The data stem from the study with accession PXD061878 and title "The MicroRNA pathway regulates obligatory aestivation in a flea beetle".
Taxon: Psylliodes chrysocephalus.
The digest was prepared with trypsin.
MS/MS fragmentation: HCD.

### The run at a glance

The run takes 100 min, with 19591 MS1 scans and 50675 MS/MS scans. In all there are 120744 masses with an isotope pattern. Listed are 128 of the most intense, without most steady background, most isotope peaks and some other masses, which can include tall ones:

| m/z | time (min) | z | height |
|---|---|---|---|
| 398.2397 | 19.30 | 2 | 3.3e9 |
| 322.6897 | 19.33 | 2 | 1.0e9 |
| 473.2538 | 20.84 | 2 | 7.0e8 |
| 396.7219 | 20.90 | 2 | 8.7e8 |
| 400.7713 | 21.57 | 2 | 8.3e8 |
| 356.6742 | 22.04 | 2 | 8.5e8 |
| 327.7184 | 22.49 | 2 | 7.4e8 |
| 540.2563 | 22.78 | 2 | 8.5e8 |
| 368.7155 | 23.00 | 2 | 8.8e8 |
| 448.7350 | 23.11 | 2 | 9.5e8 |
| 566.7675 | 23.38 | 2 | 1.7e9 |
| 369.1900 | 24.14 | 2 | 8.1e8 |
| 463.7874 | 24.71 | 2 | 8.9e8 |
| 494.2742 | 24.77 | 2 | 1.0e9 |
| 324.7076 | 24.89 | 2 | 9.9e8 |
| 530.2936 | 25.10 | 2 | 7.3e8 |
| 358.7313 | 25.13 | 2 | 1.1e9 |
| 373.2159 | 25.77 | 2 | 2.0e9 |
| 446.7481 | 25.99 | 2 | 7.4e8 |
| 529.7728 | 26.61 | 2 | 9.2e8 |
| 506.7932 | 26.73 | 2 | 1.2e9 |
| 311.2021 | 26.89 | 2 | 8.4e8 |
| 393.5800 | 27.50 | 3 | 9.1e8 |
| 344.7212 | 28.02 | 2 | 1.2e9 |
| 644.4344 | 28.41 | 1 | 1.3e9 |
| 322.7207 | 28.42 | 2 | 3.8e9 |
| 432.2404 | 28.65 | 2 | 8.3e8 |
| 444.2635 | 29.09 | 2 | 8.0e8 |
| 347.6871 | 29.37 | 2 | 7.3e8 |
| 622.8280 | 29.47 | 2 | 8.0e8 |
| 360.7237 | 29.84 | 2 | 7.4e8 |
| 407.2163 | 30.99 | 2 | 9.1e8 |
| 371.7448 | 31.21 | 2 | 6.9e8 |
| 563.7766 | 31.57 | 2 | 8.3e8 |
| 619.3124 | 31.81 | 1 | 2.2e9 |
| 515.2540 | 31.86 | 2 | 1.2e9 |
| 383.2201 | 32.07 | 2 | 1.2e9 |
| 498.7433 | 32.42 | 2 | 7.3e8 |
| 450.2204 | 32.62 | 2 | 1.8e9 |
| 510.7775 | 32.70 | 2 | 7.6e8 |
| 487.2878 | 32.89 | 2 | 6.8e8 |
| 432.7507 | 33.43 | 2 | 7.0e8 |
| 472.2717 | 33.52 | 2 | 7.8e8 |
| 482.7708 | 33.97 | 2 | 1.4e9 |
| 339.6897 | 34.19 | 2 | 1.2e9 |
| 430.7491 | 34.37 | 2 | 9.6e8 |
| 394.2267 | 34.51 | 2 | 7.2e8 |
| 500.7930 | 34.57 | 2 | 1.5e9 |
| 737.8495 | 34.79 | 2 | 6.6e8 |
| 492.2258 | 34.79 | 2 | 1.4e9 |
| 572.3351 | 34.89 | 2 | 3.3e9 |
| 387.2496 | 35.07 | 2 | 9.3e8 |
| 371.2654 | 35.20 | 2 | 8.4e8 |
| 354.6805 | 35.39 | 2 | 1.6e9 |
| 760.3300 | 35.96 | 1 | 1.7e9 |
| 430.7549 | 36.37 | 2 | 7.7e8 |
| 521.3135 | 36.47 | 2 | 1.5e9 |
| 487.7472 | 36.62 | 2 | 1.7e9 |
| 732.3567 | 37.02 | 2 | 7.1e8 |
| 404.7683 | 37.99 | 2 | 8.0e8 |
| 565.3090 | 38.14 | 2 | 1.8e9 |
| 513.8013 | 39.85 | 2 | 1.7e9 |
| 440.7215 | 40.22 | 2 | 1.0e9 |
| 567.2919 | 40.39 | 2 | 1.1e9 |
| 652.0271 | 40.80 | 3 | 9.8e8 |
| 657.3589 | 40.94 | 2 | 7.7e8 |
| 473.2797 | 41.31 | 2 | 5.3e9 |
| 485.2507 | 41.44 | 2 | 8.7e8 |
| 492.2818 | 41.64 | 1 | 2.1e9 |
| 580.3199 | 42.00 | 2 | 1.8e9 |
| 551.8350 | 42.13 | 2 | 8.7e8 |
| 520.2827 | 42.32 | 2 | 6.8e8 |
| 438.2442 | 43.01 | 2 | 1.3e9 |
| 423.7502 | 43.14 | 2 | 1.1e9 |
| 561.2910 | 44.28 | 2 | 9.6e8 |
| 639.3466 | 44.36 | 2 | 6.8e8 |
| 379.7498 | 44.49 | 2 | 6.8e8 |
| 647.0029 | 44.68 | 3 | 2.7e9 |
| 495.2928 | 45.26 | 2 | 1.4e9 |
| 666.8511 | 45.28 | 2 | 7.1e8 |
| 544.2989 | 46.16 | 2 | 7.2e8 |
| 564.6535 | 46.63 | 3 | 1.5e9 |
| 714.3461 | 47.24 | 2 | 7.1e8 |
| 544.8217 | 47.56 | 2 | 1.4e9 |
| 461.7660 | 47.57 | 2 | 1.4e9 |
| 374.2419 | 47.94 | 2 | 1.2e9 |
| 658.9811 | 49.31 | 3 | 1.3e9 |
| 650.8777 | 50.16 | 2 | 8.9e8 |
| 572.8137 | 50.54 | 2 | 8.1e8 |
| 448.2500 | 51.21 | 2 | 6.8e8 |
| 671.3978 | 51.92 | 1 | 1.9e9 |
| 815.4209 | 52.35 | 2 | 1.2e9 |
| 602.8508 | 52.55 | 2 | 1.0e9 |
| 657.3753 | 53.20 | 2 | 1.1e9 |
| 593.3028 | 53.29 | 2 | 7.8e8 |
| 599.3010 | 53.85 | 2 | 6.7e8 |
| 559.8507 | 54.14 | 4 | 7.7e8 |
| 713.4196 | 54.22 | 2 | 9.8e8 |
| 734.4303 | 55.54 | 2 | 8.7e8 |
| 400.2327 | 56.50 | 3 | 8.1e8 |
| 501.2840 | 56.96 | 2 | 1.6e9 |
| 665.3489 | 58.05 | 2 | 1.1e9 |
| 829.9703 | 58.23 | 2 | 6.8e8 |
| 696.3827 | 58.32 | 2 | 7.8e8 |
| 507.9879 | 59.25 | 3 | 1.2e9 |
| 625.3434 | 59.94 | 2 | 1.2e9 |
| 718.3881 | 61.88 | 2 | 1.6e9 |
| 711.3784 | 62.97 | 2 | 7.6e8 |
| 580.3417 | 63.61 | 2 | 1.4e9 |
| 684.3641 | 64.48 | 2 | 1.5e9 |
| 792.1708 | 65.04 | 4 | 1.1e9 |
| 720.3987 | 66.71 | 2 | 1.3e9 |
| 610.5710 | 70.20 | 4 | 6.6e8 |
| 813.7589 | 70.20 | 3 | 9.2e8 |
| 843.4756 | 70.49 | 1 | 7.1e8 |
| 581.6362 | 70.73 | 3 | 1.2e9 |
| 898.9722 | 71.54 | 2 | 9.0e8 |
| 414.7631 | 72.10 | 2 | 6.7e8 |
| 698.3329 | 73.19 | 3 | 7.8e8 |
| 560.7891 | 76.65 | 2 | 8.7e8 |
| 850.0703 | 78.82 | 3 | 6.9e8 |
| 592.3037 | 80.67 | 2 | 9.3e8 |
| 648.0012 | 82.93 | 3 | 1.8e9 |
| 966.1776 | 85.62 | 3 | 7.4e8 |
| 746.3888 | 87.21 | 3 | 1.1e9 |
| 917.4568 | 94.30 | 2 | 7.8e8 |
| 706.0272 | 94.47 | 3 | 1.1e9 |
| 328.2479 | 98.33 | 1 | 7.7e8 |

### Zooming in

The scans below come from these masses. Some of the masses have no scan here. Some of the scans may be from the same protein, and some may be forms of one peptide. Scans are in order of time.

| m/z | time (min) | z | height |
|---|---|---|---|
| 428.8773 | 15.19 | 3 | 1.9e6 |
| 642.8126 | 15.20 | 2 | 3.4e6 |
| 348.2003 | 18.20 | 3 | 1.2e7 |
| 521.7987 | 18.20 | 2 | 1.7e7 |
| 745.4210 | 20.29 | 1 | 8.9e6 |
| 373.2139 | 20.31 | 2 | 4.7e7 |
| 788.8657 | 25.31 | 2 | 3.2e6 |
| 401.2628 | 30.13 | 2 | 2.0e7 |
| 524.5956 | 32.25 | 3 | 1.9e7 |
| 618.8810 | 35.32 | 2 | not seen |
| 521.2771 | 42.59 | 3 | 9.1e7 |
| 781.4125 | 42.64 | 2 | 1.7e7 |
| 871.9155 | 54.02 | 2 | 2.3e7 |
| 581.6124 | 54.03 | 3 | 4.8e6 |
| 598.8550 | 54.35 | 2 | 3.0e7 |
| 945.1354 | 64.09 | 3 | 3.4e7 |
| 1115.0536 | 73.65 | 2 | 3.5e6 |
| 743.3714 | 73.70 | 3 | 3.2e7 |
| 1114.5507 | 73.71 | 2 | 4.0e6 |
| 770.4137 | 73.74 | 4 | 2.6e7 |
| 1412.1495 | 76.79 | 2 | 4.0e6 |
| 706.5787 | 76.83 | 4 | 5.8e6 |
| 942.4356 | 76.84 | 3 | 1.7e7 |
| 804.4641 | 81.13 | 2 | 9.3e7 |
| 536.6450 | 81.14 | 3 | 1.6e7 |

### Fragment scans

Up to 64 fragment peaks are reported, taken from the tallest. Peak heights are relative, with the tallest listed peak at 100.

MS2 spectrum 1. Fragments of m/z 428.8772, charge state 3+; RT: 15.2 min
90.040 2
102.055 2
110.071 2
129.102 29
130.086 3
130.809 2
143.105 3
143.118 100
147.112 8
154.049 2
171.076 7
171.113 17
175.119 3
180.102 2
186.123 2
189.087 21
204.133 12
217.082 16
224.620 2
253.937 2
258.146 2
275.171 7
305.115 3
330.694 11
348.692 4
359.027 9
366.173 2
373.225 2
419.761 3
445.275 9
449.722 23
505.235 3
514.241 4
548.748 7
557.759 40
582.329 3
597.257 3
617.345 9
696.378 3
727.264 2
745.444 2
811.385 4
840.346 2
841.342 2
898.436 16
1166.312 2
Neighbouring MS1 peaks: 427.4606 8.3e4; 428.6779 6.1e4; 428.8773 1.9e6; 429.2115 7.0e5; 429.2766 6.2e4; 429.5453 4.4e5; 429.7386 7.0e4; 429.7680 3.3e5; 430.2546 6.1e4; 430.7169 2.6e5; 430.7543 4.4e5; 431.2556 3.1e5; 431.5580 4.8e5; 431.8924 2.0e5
Candidates:
1) GISESDNHGLAGK (secure)
Source protein: Fatty acid synthase (PSYICH_LOCUS15116, A0A9P0DBQ1)
Matched peaks: 102.055 imm. E, 110.071 imm. H, 129.102 y1-H2O, 130.086 y1-NH3, 143.118 a2, 147.112 y1, 171.113 b2, 186.123 y2-H2O, 189.087 int(SE-CO), 204.133 y2, 217.082 int(SE), 258.146 b3, 275.171 y3, 348.692 y7 2+, 445.275 y5, 449.722 y9 2+, 505.235 y10-H2O 2+, 514.241 y10 2+, 548.748 y11-H2O 2+, 557.759 y11 2+, 582.329 y6, 696.378 y7, 840.346 b8, 898.436 y9

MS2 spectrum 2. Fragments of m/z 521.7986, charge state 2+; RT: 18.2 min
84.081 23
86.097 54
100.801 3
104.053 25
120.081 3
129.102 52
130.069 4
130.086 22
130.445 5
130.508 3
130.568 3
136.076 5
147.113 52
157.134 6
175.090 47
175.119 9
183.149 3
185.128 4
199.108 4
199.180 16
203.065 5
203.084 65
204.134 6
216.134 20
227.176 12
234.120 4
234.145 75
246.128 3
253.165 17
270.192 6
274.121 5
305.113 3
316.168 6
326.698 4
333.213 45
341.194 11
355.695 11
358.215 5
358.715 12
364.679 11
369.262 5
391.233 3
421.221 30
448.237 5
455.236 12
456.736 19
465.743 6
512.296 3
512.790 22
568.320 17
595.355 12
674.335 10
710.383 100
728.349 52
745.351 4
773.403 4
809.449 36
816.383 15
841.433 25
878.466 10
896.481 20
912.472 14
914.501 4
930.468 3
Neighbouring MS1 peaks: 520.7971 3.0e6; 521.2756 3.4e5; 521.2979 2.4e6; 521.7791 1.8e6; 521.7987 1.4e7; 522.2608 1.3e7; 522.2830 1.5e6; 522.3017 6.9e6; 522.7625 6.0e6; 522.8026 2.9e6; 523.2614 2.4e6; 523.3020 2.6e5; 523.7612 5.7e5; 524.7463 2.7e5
Candidates:
1) IRVPEDVSK (secure)
Source protein: Fatty acid synthase (PSYICH_LOCUS15116, A0A9P0DBQ1)
Matched peaks: 84.081 imm. K-NH3, 86.097 imm. L/I, 129.102 y1-H2O, 130.086 y1-NH3, 147.113 y1, 216.134 y2-H2O, 234.145 y2, 253.165 b2-NH3, 270.192 b2, 333.213 y3, 355.695 b6 2+, 369.262 b3, 448.237 y4, 512.790 p-H2O 2+, 595.355 b5, 674.335 y6, 710.383 b6, 773.403 y7, 809.449 b7, 878.466 b8-H2O, 896.481 b8, 912.472 y8-NH3
Another precursor seems to contribute: MAIC(cam)INHGK/2 at m/z 522.26, with 203.084 b2, 204.134 y2, 316.168 b3, 341.194 y3, 455.236 y4, 568.320 y5, 728.349 y6, 841.433 y7

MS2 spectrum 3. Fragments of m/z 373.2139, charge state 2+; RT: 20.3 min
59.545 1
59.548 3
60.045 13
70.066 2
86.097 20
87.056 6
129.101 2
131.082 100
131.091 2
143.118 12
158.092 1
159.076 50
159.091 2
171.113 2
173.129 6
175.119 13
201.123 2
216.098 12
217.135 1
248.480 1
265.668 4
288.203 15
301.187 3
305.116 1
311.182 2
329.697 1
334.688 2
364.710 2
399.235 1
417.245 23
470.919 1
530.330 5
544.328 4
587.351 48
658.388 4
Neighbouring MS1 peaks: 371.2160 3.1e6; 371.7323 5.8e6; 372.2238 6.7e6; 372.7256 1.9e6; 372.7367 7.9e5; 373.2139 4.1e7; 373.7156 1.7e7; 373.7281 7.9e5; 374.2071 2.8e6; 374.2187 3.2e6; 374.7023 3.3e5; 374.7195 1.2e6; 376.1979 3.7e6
Candidates:
1) SAGIELR (secure)
Source protein: Fatty acid synthase (PSYICH_LOCUS15116, A0A9P0DBQ1)
Matched peaks: 60.045 a1, 86.097 imm. L/I, 131.082 a2, 143.118 int(GI-CO), 158.092 y1-NH3, 159.076 b2, 171.113 int(GI), 175.119 y1, 216.098 b3, 265.668 y4 2+, 288.203 y2, 329.697 y6 2+, 399.235 y3-H2O, 417.245 y3, 530.330 y4, 587.351 y5, 658.388 y6

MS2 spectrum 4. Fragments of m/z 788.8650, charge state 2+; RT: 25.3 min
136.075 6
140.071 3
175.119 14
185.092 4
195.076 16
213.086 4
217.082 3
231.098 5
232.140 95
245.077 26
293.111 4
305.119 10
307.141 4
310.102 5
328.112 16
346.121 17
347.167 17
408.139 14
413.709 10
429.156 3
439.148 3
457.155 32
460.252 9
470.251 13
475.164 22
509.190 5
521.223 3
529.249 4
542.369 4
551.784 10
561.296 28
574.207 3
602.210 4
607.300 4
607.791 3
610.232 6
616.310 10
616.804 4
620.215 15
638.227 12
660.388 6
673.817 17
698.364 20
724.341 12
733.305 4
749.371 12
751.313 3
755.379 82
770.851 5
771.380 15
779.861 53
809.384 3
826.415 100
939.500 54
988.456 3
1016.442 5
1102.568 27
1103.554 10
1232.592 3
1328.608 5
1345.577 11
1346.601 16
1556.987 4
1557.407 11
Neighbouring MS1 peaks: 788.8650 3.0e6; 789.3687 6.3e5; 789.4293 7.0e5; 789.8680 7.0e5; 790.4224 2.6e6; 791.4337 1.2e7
Candidates:
1) ETDEYLAGHTIDGR (secure)
Source protein: Fatty acid synthase (PSYICH_LOCUS15116, A0A9P0DBQ1)
Matched peaks: 136.075 imm. Y, 175.119 y1, 213.086 b2-H2O, 217.082 int(TD), 231.098 b2, 232.140 y2, 245.077 int(DE), 293.111 int(EY), 328.112 b3-H2O, 346.121 b3, 347.167 y3, 408.139 int(DEY), 413.709 y8 2+, 457.155 b4-H2O, 460.252 y4, 470.251 y9 2+, 475.164 b4, 509.190 int(TDEY), 521.223 int(DEYL), 551.784 y10 2+, 561.296 y5, 607.300 y11-H2O 2+, 607.791 y11-NH3 2+, 610.232 a5, 616.310 y11 2+, 620.215 b5-H2O, 638.227 b5, 673.817 y12 2+, 698.364 y6, 724.341 y13 2+, 733.305 b6-H2O, 751.313 b6, 755.379 y7, 779.861 p-H2O 2+, 809.384 y8-NH3, 826.415 y8, 939.500 y9, 1016.442 b9, 1102.568 y10, 1328.608 y12-H2O, 1345.577 b12

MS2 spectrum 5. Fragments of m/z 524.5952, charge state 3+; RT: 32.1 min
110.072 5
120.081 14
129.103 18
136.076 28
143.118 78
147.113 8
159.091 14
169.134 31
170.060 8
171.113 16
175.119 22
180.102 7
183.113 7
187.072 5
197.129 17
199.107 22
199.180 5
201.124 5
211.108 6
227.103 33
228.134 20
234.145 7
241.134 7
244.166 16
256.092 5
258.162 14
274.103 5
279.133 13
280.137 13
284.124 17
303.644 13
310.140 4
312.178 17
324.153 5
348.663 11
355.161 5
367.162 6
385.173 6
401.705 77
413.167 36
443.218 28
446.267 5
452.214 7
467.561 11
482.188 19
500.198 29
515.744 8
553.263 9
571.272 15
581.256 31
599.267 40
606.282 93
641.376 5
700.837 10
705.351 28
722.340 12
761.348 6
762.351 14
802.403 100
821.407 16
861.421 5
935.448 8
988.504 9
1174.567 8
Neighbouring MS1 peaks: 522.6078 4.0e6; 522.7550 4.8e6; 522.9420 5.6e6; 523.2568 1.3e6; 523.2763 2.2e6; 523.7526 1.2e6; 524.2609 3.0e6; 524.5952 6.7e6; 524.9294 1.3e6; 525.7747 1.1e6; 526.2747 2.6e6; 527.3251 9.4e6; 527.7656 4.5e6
Candidates:
1) GLPEGESVPVYMHR selected as M+1 (secure)
Source protein: Fatty acid synthase (PSYICH_LOCUS15116, A0A9P0DBQ1)
Matched peaks: 110.072 imm. H, 136.076 imm. Y, 143.118 a2, 169.134 int(VP-CO), 171.113 b2, 175.119 y1, 187.072 int(EG), 197.129 int(VP), 199.107 int(PE-CO), 227.103 int(PE), 256.092 int(GES-H2O), 274.103 int(GES), 284.124 int(PEG), 303.644 y4 2+, 312.178 y2, 401.705 y6 2+, 413.167 int(PEGE), 443.218 y3, 467.561 y12 3+, 500.198 int(PEGES), 599.267 int(PEGESV), 606.282 y4, 700.837 y12 2+, 705.351 y5, 802.403 y6, 988.504 y8, 1174.567 y10

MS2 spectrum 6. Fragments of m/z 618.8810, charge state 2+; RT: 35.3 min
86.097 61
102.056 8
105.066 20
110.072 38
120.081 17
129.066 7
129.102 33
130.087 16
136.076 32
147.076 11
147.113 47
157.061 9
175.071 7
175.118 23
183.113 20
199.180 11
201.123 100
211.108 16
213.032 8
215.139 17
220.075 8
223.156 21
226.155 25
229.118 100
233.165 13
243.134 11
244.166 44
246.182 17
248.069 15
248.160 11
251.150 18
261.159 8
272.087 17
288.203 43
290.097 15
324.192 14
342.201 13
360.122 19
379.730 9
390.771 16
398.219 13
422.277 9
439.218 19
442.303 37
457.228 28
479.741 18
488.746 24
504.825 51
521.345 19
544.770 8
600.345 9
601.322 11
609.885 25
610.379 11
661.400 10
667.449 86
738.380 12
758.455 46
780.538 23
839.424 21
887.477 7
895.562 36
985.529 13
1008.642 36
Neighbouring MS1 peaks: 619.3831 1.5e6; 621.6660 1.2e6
Candidates:
1) EVLDLPKPVVK (secure)
Source protein: Fatty acid synthase (PSYICH_LOCUS15116, A0A9P0DBQ1)
Matched peaks: 86.097 imm. L/I, 102.056 a1, 129.102 y1-H2O, 130.087 y1-NH3, 147.113 y1, 201.123 a2, 211.108 b2-H2O, 226.155 int(PK), 229.118 b2, 246.182 y2, 324.192 b3-H2O, 342.201 b3, 390.771 y7 2+, 422.277 int(PKPV), 439.218 b4-H2O, 442.303 y4, 457.228 b4, 504.825 y9 2+, 521.345 int(PKPVV), 667.449 y6, 780.538 y7, 895.562 y8, 1008.642 y9

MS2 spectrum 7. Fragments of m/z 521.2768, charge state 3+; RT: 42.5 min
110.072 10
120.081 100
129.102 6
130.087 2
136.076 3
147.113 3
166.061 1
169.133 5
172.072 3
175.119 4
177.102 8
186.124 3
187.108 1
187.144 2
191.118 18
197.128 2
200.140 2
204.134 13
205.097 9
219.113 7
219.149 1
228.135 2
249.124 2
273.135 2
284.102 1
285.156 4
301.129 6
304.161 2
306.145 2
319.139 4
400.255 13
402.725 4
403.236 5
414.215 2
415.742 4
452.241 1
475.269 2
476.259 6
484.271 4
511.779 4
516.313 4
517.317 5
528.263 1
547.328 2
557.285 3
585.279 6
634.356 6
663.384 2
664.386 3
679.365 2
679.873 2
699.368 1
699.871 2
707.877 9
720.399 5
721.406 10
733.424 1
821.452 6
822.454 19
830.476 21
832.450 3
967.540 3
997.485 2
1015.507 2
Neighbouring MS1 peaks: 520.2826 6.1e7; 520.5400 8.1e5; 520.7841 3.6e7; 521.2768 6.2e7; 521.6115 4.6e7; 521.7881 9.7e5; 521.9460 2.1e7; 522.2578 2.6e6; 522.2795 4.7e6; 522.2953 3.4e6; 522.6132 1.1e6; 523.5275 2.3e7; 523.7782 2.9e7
Candidates:
1) FGNLYHPVSFPVGK (secure)
Source protein: Fatty acid synthase (PSYICH_LOCUS15116, A0A9P0DBQ1)
Matched peaks: 110.072 imm. H, 120.081 imm. F, 129.102 y1-H2O, 130.087 y1-NH3, 136.076 imm. Y, 147.113 y1, 169.133 int(PV-CO), 172.072 int(GN), 177.102 a2, 186.124 y2-H2O, 187.108 y2-NH3, 197.128 int(PV), 200.140 int(NL-CO), 204.134 y2, 205.097 b2, 228.135 int(NL), 285.156 int(GNL), 301.129 b3-H2O, 319.139 b3, 400.255 y4, 414.215 b4-H2O, 415.742 y8 2+, 475.269 y9-H2O 2+, 484.271 y9 2+, 547.328 y5, 557.285 y10-NH3 2+, 634.356 y6, 679.365 y12 2+, 699.368 y13-NH3 2+, 699.871 y13-NH3 2+ isotope, 707.877 y13 2+, 733.424 y7, 830.476 y8, 967.540 y9, 997.485 b9-H2O, 1015.507 b9
Another precursor seems to contribute: AFTGFIVER/2 at m/z 520.28, with 175.119 y1, 219.113 b2, 304.161 y2, 516.313 y4, 663.384 y5, 720.399 y6, 821.452 y7

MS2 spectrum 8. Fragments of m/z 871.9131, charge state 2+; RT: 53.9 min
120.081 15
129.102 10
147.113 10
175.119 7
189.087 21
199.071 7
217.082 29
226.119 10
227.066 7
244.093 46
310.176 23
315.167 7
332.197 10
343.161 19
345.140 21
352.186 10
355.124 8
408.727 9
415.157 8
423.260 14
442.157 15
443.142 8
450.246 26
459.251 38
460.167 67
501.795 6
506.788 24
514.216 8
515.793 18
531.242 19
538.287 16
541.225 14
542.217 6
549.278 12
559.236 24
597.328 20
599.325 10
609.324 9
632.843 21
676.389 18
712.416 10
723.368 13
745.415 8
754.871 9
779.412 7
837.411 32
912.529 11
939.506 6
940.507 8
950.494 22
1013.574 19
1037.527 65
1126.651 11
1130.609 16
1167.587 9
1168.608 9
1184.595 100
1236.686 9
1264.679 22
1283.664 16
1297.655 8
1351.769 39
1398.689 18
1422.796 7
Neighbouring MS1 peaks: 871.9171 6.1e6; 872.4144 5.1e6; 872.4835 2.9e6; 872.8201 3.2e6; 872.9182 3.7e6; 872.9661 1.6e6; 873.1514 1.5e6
Candidates:
1) SEQDVFSLNNADIYK (secure)
Source protein: Fatty acid synthase (PSYICH_LOCUS15116, A0A9P0DBQ1)
Matched peaks: 120.081 imm. F, 129.102 y1-H2O, 147.113 y1, 189.087 a2, 199.071 b2-H2O, 217.082 b2, 244.093 int(QD), 310.176 y2, 315.167 int(SLN), 343.161 int(QDV), 345.140 b3, 415.157 int(NNAD), 423.260 y3, 442.157 b4-H2O, 443.142 b4-NH3, 460.167 b4, 531.242 a5, 538.287 y4, 541.225 b5-H2O, 559.236 b5, 609.324 y5, 723.368 y6, 754.871 y13-H2O 2+, 837.411 y7, 950.494 y8, 1037.527 y9, 1184.595 y10, 1283.664 y11, 1398.689 y12

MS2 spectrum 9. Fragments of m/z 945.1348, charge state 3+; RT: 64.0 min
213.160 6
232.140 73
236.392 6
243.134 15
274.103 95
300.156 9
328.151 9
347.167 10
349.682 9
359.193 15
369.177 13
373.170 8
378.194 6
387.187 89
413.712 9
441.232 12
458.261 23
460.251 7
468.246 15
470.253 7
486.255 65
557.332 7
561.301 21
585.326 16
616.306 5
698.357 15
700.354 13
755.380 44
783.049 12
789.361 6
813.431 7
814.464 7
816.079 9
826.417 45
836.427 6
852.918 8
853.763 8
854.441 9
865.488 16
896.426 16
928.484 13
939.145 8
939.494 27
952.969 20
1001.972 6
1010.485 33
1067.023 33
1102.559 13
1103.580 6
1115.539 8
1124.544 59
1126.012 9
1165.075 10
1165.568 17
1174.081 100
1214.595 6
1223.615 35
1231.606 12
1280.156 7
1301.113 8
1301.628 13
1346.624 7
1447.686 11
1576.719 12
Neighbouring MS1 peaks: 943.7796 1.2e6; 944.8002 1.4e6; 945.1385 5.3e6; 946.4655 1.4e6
Candidates:
1) SGELVVDIDLSKETDEYLAGHTIDGR selected as M+1 (secure)
Source protein: Fatty acid synthase (PSYICH_LOCUS15116, A0A9P0DBQ1)
Matched peaks: 213.160 int(LV), 232.140 y2, 243.134 int(EL), 274.103 b3, 300.156 int(GEL), 347.167 y3, 349.682 y6 2+, 359.193 a4, 369.177 b4-H2O, 378.194 y7 2+, 387.187 b4, 413.712 y8 2+, 458.261 a5, 460.251 y4, 468.246 b5-H2O, 470.253 y9 2+, 486.255 b5, 557.332 a6, 561.301 y5, 585.326 b6, 616.306 y11 2+, 698.357 y6, 700.354 b7, 755.380 y7, 813.431 b8, 826.417 y8, 852.918 y15 2+, 853.763 y23 3+, 896.426 y16 2+, 939.494 y9, 952.969 y17 2+, 1001.972 y18-NH3 2+, 1010.485 y18 2+, 1067.023 y19 2+, 1102.559 y10, 1115.539 y20-H2O 2+, 1124.544 y20 2+, 1165.075 y21-H2O 2+, 1165.568 y21-NH3 2+, 1174.081 y21 2+, 1214.595 y11-NH3, 1223.615 y22 2+, 1231.606 y11, 1280.156 y23 2+, 1301.113 b24 2+, 1346.624 y12, 1447.686 y13, 1576.719 y14

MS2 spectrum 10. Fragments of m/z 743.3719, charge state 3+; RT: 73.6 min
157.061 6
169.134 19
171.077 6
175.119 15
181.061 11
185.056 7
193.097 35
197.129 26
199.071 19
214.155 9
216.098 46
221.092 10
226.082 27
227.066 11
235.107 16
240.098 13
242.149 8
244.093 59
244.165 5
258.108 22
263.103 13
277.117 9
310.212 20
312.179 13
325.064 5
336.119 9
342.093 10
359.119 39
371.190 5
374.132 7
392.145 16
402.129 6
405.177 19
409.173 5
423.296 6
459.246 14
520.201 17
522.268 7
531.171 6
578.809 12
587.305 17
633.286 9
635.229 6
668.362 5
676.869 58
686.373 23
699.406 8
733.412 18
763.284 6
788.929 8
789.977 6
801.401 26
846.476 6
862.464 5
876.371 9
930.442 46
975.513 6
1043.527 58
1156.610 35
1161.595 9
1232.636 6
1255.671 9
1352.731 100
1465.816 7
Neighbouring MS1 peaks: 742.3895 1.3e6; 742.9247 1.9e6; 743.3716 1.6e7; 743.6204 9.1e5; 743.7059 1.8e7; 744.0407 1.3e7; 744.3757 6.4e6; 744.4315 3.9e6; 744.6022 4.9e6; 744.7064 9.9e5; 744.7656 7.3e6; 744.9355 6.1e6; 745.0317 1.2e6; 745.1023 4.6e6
Candidates:
1) NEDFEQLPVILEDVQFHR (secure)
Source protein: Fatty acid synthase (PSYICH_LOCUS15116, A0A9P0DBQ1)
Matched peaks: 169.134 int(PV-CO), 175.119 y1, 197.129 int(PV), 214.155 int(QL-CO), 216.098 a2, 226.082 b2-H2O, 227.066 b2-NH3, 235.107 int(DF-CO), 240.098 int(EQ-H2O), 242.149 int(QL), 244.093 b2, 258.108 int(EQ), 263.103 int(DF), 277.117 int(FE), 310.212 int(LPV), 312.179 y2, 342.093 b3-NH3, 359.119 b3, 371.190 int(EQL), 374.132 int(EDF-H2O), 392.145 int(EDF), 405.177 int(FEQ), 423.296 int(LPVI), 459.246 y3, 520.201 int(DFEQ), 522.268 y8 2+, 578.809 y9 2+, 587.305 y4, 635.229 b5, 668.362 y11-NH3 2+, 676.869 y11 2+, 686.373 y5, 733.412 y12 2+, 763.284 b6, 788.929 y13-NH3 2+, 801.401 y6, 876.371 b7, 930.442 y7, 1043.527 y8, 1156.610 y9, 1255.671 y10, 1352.731 y11, 1465.816 y12

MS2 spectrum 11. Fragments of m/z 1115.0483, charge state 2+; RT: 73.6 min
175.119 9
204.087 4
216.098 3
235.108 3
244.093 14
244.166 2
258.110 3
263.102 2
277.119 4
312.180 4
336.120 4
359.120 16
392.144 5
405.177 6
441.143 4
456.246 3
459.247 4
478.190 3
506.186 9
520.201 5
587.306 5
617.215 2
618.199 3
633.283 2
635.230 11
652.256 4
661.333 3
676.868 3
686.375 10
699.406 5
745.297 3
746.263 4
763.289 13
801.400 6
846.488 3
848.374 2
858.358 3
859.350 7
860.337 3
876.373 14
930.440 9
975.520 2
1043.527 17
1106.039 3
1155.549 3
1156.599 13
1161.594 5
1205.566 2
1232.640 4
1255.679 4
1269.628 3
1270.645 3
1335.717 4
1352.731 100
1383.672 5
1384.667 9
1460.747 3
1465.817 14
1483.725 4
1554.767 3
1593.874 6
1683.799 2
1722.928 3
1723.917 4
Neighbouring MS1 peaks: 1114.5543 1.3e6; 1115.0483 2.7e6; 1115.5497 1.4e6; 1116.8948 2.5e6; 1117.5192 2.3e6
Candidates:
1) NEDFEQLPVILEDVQFHR selected as M+1 (secure)
Source protein: Fatty acid synthase (PSYICH_LOCUS15116, A0A9P0DBQ1)
Matched peaks: 175.119 y1, 216.098 a2, 235.108 int(DF-CO), 244.093 b2, 258.110 int(EQ), 263.102 int(DF), 277.119 int(FE), 312.180 y2, 359.120 b3, 392.144 int(EDF), 405.177 int(FEQ), 459.247 y3, 478.190 a4, 506.186 b4, 520.201 int(DFEQ), 587.306 y4, 617.215 b5-H2O, 618.199 b5-NH3, 635.230 b5, 676.868 y11 2+, 686.375 y5, 746.263 b6-NH3, 763.289 b6, 801.400 y6, 848.374 a7, 858.358 b7-H2O, 859.350 b7-NH3, 876.373 b7, 930.440 y7, 1043.527 y8, 1106.039 p-NH3 2+, 1255.679 y10, 1335.717 y11-NH3, 1352.731 y11, 1465.817 y12, 1593.874 y13, 1722.928 y14, 1723.917 y14 isotope

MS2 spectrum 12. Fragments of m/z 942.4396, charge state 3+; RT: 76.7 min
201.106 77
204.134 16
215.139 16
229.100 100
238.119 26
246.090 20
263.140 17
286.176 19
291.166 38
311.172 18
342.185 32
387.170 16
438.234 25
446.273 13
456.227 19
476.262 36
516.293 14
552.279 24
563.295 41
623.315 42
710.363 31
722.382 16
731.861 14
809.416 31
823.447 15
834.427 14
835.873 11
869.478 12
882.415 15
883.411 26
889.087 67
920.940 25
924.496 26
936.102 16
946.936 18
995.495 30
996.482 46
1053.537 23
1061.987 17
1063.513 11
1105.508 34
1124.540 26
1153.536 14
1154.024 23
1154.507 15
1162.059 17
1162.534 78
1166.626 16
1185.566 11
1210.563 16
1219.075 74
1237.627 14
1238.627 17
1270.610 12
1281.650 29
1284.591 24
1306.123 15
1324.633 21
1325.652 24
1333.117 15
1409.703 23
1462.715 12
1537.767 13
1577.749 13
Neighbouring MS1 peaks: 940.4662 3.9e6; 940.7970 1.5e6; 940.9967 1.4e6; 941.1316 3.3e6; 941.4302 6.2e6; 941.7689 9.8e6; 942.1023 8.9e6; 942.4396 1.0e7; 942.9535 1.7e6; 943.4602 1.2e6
Candidates:
1) GTPMIN(deam)SMVEWDHSIEWSVANFSGK selected as M+2 (favoured)
2) GTPMINSMVEWDHSIEWSVANFSGK selected as M+3 (outside chance)
Deamidation and a 13C precursor both add about 1 Da.
Source protein: Fatty acid synthase (PSYICH_LOCUS15116, A0A9P0DBQ1)
Matched peaks, taking the likeliest candidate: 204.134 y2, 238.119 b3-H2O, 291.166 y3, 342.185 int(PMI), 387.170 b4, 438.234 y4, 552.279 y5, 623.315 y6, 722.382 y7, 809.416 y8, 936.102 p-NH3 3+, 995.495 y9, 1124.540 y10, 1162.534 y20 2+, 1210.563 y21-NH3 2+, 1219.075 y21 2+, 1237.627 y11, 1238.627 y11 isotope, 1284.591 y22 2+, 1333.117 y23 2+

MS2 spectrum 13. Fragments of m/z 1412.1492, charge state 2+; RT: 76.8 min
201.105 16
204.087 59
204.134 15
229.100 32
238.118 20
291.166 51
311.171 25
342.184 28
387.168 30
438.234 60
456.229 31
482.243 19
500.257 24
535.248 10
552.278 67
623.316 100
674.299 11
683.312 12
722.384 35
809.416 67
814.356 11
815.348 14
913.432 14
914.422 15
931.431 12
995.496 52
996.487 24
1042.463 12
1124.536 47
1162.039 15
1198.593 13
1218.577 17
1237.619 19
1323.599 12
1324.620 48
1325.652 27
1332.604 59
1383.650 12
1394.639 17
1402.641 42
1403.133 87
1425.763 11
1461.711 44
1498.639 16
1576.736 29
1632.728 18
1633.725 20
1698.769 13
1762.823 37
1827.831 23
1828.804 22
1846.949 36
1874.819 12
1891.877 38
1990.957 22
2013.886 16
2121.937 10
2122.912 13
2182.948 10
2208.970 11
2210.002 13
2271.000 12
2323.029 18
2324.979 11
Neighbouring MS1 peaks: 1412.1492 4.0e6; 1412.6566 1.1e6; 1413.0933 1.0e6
Candidates:
1) GTPMINSMVEWDHSIEWSVANFSGK selected as M+1 (secure)
Source protein: Fatty acid synthase (PSYICH_LOCUS15116, A0A9P0DBQ1)
Matched peaks: 201.105 int(PM-CO), 204.134 y2, 229.100 int(PM), 238.118 b3-H2O, 291.166 y3, 342.184 int(PMI), 387.168 b4, 438.234 y4, 456.229 int(PMIN), 482.243 b5-H2O, 500.257 b5, 535.248 y5-NH3, 552.278 y5, 623.316 y6, 674.299 int(PMINSM), 683.312 b7-H2O, 722.384 y7, 809.416 y8, 814.356 b8-H2O, 815.348 b8-NH3, 913.432 b9-H2O, 914.422 b16 2+, 931.431 b9, 995.496 y9, 1042.463 b10-H2O, 1124.536 y10, 1162.039 y20 2+, 1218.577 y21 2+, 1237.619 y11, 1323.599 y23-H2O 2+, 1332.604 y23 2+, 1402.641 p-H2O 2+, 1403.133 p-NH3 2+, 1461.711 y13, 1498.639 b13, 1576.736 y14, 1698.769 b15, 1762.823 y15, 1827.831 b16, 1874.819 y16-NH3, 1891.877 y16, 1990.957 y17, 2013.886 b17, 2121.937 y18, 2182.948 b19-NH3, 2208.970 y19, 2271.000 b20, 2323.029 y20

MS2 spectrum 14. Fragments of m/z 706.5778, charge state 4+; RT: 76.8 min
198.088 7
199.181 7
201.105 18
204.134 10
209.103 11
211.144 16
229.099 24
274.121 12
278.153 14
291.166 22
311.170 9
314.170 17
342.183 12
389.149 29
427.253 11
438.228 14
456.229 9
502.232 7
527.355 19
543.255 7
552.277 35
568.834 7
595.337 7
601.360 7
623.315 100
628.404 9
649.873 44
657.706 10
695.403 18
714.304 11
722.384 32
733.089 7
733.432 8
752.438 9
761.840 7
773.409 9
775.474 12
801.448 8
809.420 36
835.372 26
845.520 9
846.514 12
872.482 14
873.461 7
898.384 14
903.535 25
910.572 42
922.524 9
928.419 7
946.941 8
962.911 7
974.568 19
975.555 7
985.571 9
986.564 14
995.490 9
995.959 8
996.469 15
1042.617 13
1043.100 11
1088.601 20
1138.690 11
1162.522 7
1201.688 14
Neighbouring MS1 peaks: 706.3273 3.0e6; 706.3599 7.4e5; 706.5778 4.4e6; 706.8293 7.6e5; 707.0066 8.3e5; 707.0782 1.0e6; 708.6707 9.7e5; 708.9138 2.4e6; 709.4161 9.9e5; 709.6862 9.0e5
Candidates:
1) GTPMINSMVEWDHSIEWSVANFSGK selected as M+1 (favoured)
2) GTPMIN(deam)SMVEWDHSIEWSVANFSGK (outside chance)
Deamidation and a 13C precursor both add about 1 Da.
Source protein: Fatty acid synthase (PSYICH_LOCUS15116, A0A9P0DBQ1)
Matched peaks, taking the likeliest candidate: 204.134 y2, 291.166 y3, 342.183 int(PMI), 438.228 y4, 456.229 int(PMIN), 502.232 int(EWSV), 543.255 int(PMINS), 552.277 y5, 623.315 y6, 722.384 y7, 809.420 y8, 995.490 y9, 995.959 y17 2+, 996.469 y17 2+ isotope

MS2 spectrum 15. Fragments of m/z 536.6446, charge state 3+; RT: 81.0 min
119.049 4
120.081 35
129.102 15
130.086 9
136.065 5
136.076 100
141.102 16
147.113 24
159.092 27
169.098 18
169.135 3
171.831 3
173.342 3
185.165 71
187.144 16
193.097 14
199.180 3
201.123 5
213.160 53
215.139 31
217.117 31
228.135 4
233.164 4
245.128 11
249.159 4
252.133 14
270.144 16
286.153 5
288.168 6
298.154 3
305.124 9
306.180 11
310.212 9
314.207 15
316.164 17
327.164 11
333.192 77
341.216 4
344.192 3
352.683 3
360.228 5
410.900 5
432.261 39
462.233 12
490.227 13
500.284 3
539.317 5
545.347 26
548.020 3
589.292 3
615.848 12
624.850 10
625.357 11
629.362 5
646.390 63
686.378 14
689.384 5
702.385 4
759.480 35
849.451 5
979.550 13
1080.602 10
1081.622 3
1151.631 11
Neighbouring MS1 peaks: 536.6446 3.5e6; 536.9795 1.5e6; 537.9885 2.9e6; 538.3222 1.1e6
Candidates:
1) VLFPATGYLTLVWK (secure)
Source protein: Fatty acid synthase (PSYICH_LOCUS15116, A0A9P0DBQ1)
Matched peaks: 120.081 imm. F, 129.102 y1-H2O, 130.086 y1-NH3, 136.076 imm. Y, 141.102 int(PA-CO), 147.113 y1, 159.092 imm. W, 169.098 int(PA), 185.165 a2, 187.144 int(LT-CO), 213.160 b2, 215.139 int(LT), 245.128 int(FP), 252.133 int(PAT-H2O), 270.144 int(PAT), 286.153 int(VW), 314.207 int(TLV), 316.164 y2-NH3, 327.164 int(PATG), 333.192 y2, 360.228 b3, 432.261 y3, 490.227 int(PATGY), 500.284 int(TLVW), 545.347 y4, 615.848 y11-H2O 2+, 624.850 y11 2+, 625.357 y11 2+ isotope, 629.362 b6, 646.390 y5, 686.378 b7, 689.384 y12-H2O 2+, 759.480 y6, 849.451 b8, 979.550 y8, 1080.602 y9, 1151.631 y10

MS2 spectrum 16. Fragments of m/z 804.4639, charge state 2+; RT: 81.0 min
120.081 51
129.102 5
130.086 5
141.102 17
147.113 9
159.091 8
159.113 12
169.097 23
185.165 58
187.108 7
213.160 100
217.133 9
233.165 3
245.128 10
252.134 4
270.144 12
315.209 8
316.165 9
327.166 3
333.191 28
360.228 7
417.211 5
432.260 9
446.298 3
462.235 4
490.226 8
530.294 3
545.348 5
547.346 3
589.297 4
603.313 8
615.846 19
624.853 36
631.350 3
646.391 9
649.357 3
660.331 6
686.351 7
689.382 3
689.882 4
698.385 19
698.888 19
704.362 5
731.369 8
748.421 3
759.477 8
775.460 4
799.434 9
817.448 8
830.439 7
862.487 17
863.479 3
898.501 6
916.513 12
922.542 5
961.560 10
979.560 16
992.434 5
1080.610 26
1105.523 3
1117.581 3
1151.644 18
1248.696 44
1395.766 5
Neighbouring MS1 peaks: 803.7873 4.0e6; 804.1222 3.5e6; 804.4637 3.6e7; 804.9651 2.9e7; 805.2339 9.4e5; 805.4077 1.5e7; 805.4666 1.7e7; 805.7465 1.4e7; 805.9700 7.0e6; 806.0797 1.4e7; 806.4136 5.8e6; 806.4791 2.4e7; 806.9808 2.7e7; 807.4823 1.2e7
The same neutral mass as scan 15, at another charge and at about the same time. Recurring here: scan 15's y3, y4, y5, y6, y8, y9, y10 and y11 2+.
Candidates:
1) VLFPATGYLTLVWK (secure)
Source protein: Fatty acid synthase (PSYICH_LOCUS15116, A0A9P0DBQ1)
Matched peaks: 120.081 imm. F, 129.102 y1-H2O, 130.086 y1-NH3, 141.102 int(PA-CO), 147.113 y1, 159.091 imm. W, 169.097 int(PA), 185.165 a2, 213.160 b2, 217.133 int(FP-CO), 245.128 int(FP), 252.134 int(PAT-H2O), 270.144 int(PAT), 316.165 y2-NH3, 327.166 int(PATG), 333.191 y2, 360.228 b3, 417.211 int(FPAT), 432.260 y3, 490.226 int(PATGY), 545.348 y4, 603.313 int(PATGYL), 615.846 y11-H2O 2+, 624.853 y11 2+, 646.391 y5, 689.382 y12-H2O 2+, 689.882 y12-H2O 2+ isotope, 698.385 y12 2+, 698.888 y12 2+ isotope, 759.477 y6, 922.542 y7, 979.560 y8, 1080.610 y9, 1151.644 y10, 1248.696 y11, 1395.766 y12

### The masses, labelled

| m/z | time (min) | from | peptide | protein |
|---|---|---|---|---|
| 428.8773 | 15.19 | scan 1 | GISESDNHGLAGK | Fatty acid synthase (A0A9P0DBQ1) |
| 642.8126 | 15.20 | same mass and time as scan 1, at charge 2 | GISESDNHGLAGK | Fatty acid synthase (A0A9P0DBQ1) |
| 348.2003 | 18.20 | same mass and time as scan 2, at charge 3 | IRVPEDVSK | Fatty acid synthase (A0A9P0DBQ1) |
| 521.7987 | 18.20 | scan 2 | IRVPEDVSK | Fatty acid synthase (A0A9P0DBQ1) |
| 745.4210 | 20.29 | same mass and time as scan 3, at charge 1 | SAGIELR | Fatty acid synthase (A0A9P0DBQ1) |
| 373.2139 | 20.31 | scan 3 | SAGIELR | Fatty acid synthase (A0A9P0DBQ1) |
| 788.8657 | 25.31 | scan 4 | ETDEYLAGHTIDGR | Fatty acid synthase (A0A9P0DBQ1) |
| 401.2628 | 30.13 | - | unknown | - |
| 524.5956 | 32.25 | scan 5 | GLPEGESVPVYMHR selected as M+1 | Fatty acid synthase (A0A9P0DBQ1) |
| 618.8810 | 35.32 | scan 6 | EVLDLPKPVVK | Fatty acid synthase (A0A9P0DBQ1) |
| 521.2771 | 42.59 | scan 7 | FGNLYHPVSFPVGK | Fatty acid synthase (A0A9P0DBQ1) |
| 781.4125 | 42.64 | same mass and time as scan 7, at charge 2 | FGNLYHPVSFPVGK | Fatty acid synthase (A0A9P0DBQ1) |
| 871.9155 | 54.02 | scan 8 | SEQDVFSLNNADIYK | Fatty acid synthase (A0A9P0DBQ1) |
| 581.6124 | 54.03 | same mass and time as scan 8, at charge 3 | SEQDVFSLNNADIYK | Fatty acid synthase (A0A9P0DBQ1) |
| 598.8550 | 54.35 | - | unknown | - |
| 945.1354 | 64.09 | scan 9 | SGELVVDIDLSKETDEYLAGHTIDGR selected as M+1 | Fatty acid synthase (A0A9P0DBQ1) |
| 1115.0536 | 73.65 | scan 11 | NEDFEQLPVILEDVQFHR selected as M+1 | Fatty acid synthase (A0A9P0DBQ1) |
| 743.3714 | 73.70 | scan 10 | NEDFEQLPVILEDVQFHR | Fatty acid synthase (A0A9P0DBQ1) |
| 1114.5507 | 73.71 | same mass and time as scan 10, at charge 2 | NEDFEQLPVILEDVQFHR | Fatty acid synthase (A0A9P0DBQ1) |
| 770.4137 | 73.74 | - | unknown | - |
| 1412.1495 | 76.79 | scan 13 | GTPMINSMVEWDHSIEWSVANFSGK selected as M+1 | Fatty acid synthase (A0A9P0DBQ1) |
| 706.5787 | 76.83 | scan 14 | GTPMINSMVEWDHSIEWSVANFSGK selected as M+1 (uncertain) | Fatty acid synthase (A0A9P0DBQ1) |
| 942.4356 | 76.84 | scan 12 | GTPMIN(deam)SMVEWDHSIEWSVANFSGK selected as M+2 (uncertain) | Fatty acid synthase (A0A9P0DBQ1) |
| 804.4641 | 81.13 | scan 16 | VLFPATGYLTLVWK | Fatty acid synthase (A0A9P0DBQ1) |
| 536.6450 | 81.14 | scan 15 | VLFPATGYLTLVWK | Fatty acid synthase (A0A9P0DBQ1) |

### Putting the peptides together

- Scans 1, 2, 3, 4, 5, 6, 7, 8, 9, 10, 11, 12, 13, 14, 15 and 16: 12 peptides of Fatty acid synthase (PSYICH_LOCUS15116, A0A9P0DBQ1). These scans cover residues 826-864, 868-907, 914-931, 968-1002, 1017-1029, 1078-1091 and 1098-1104 of its 2380 residues.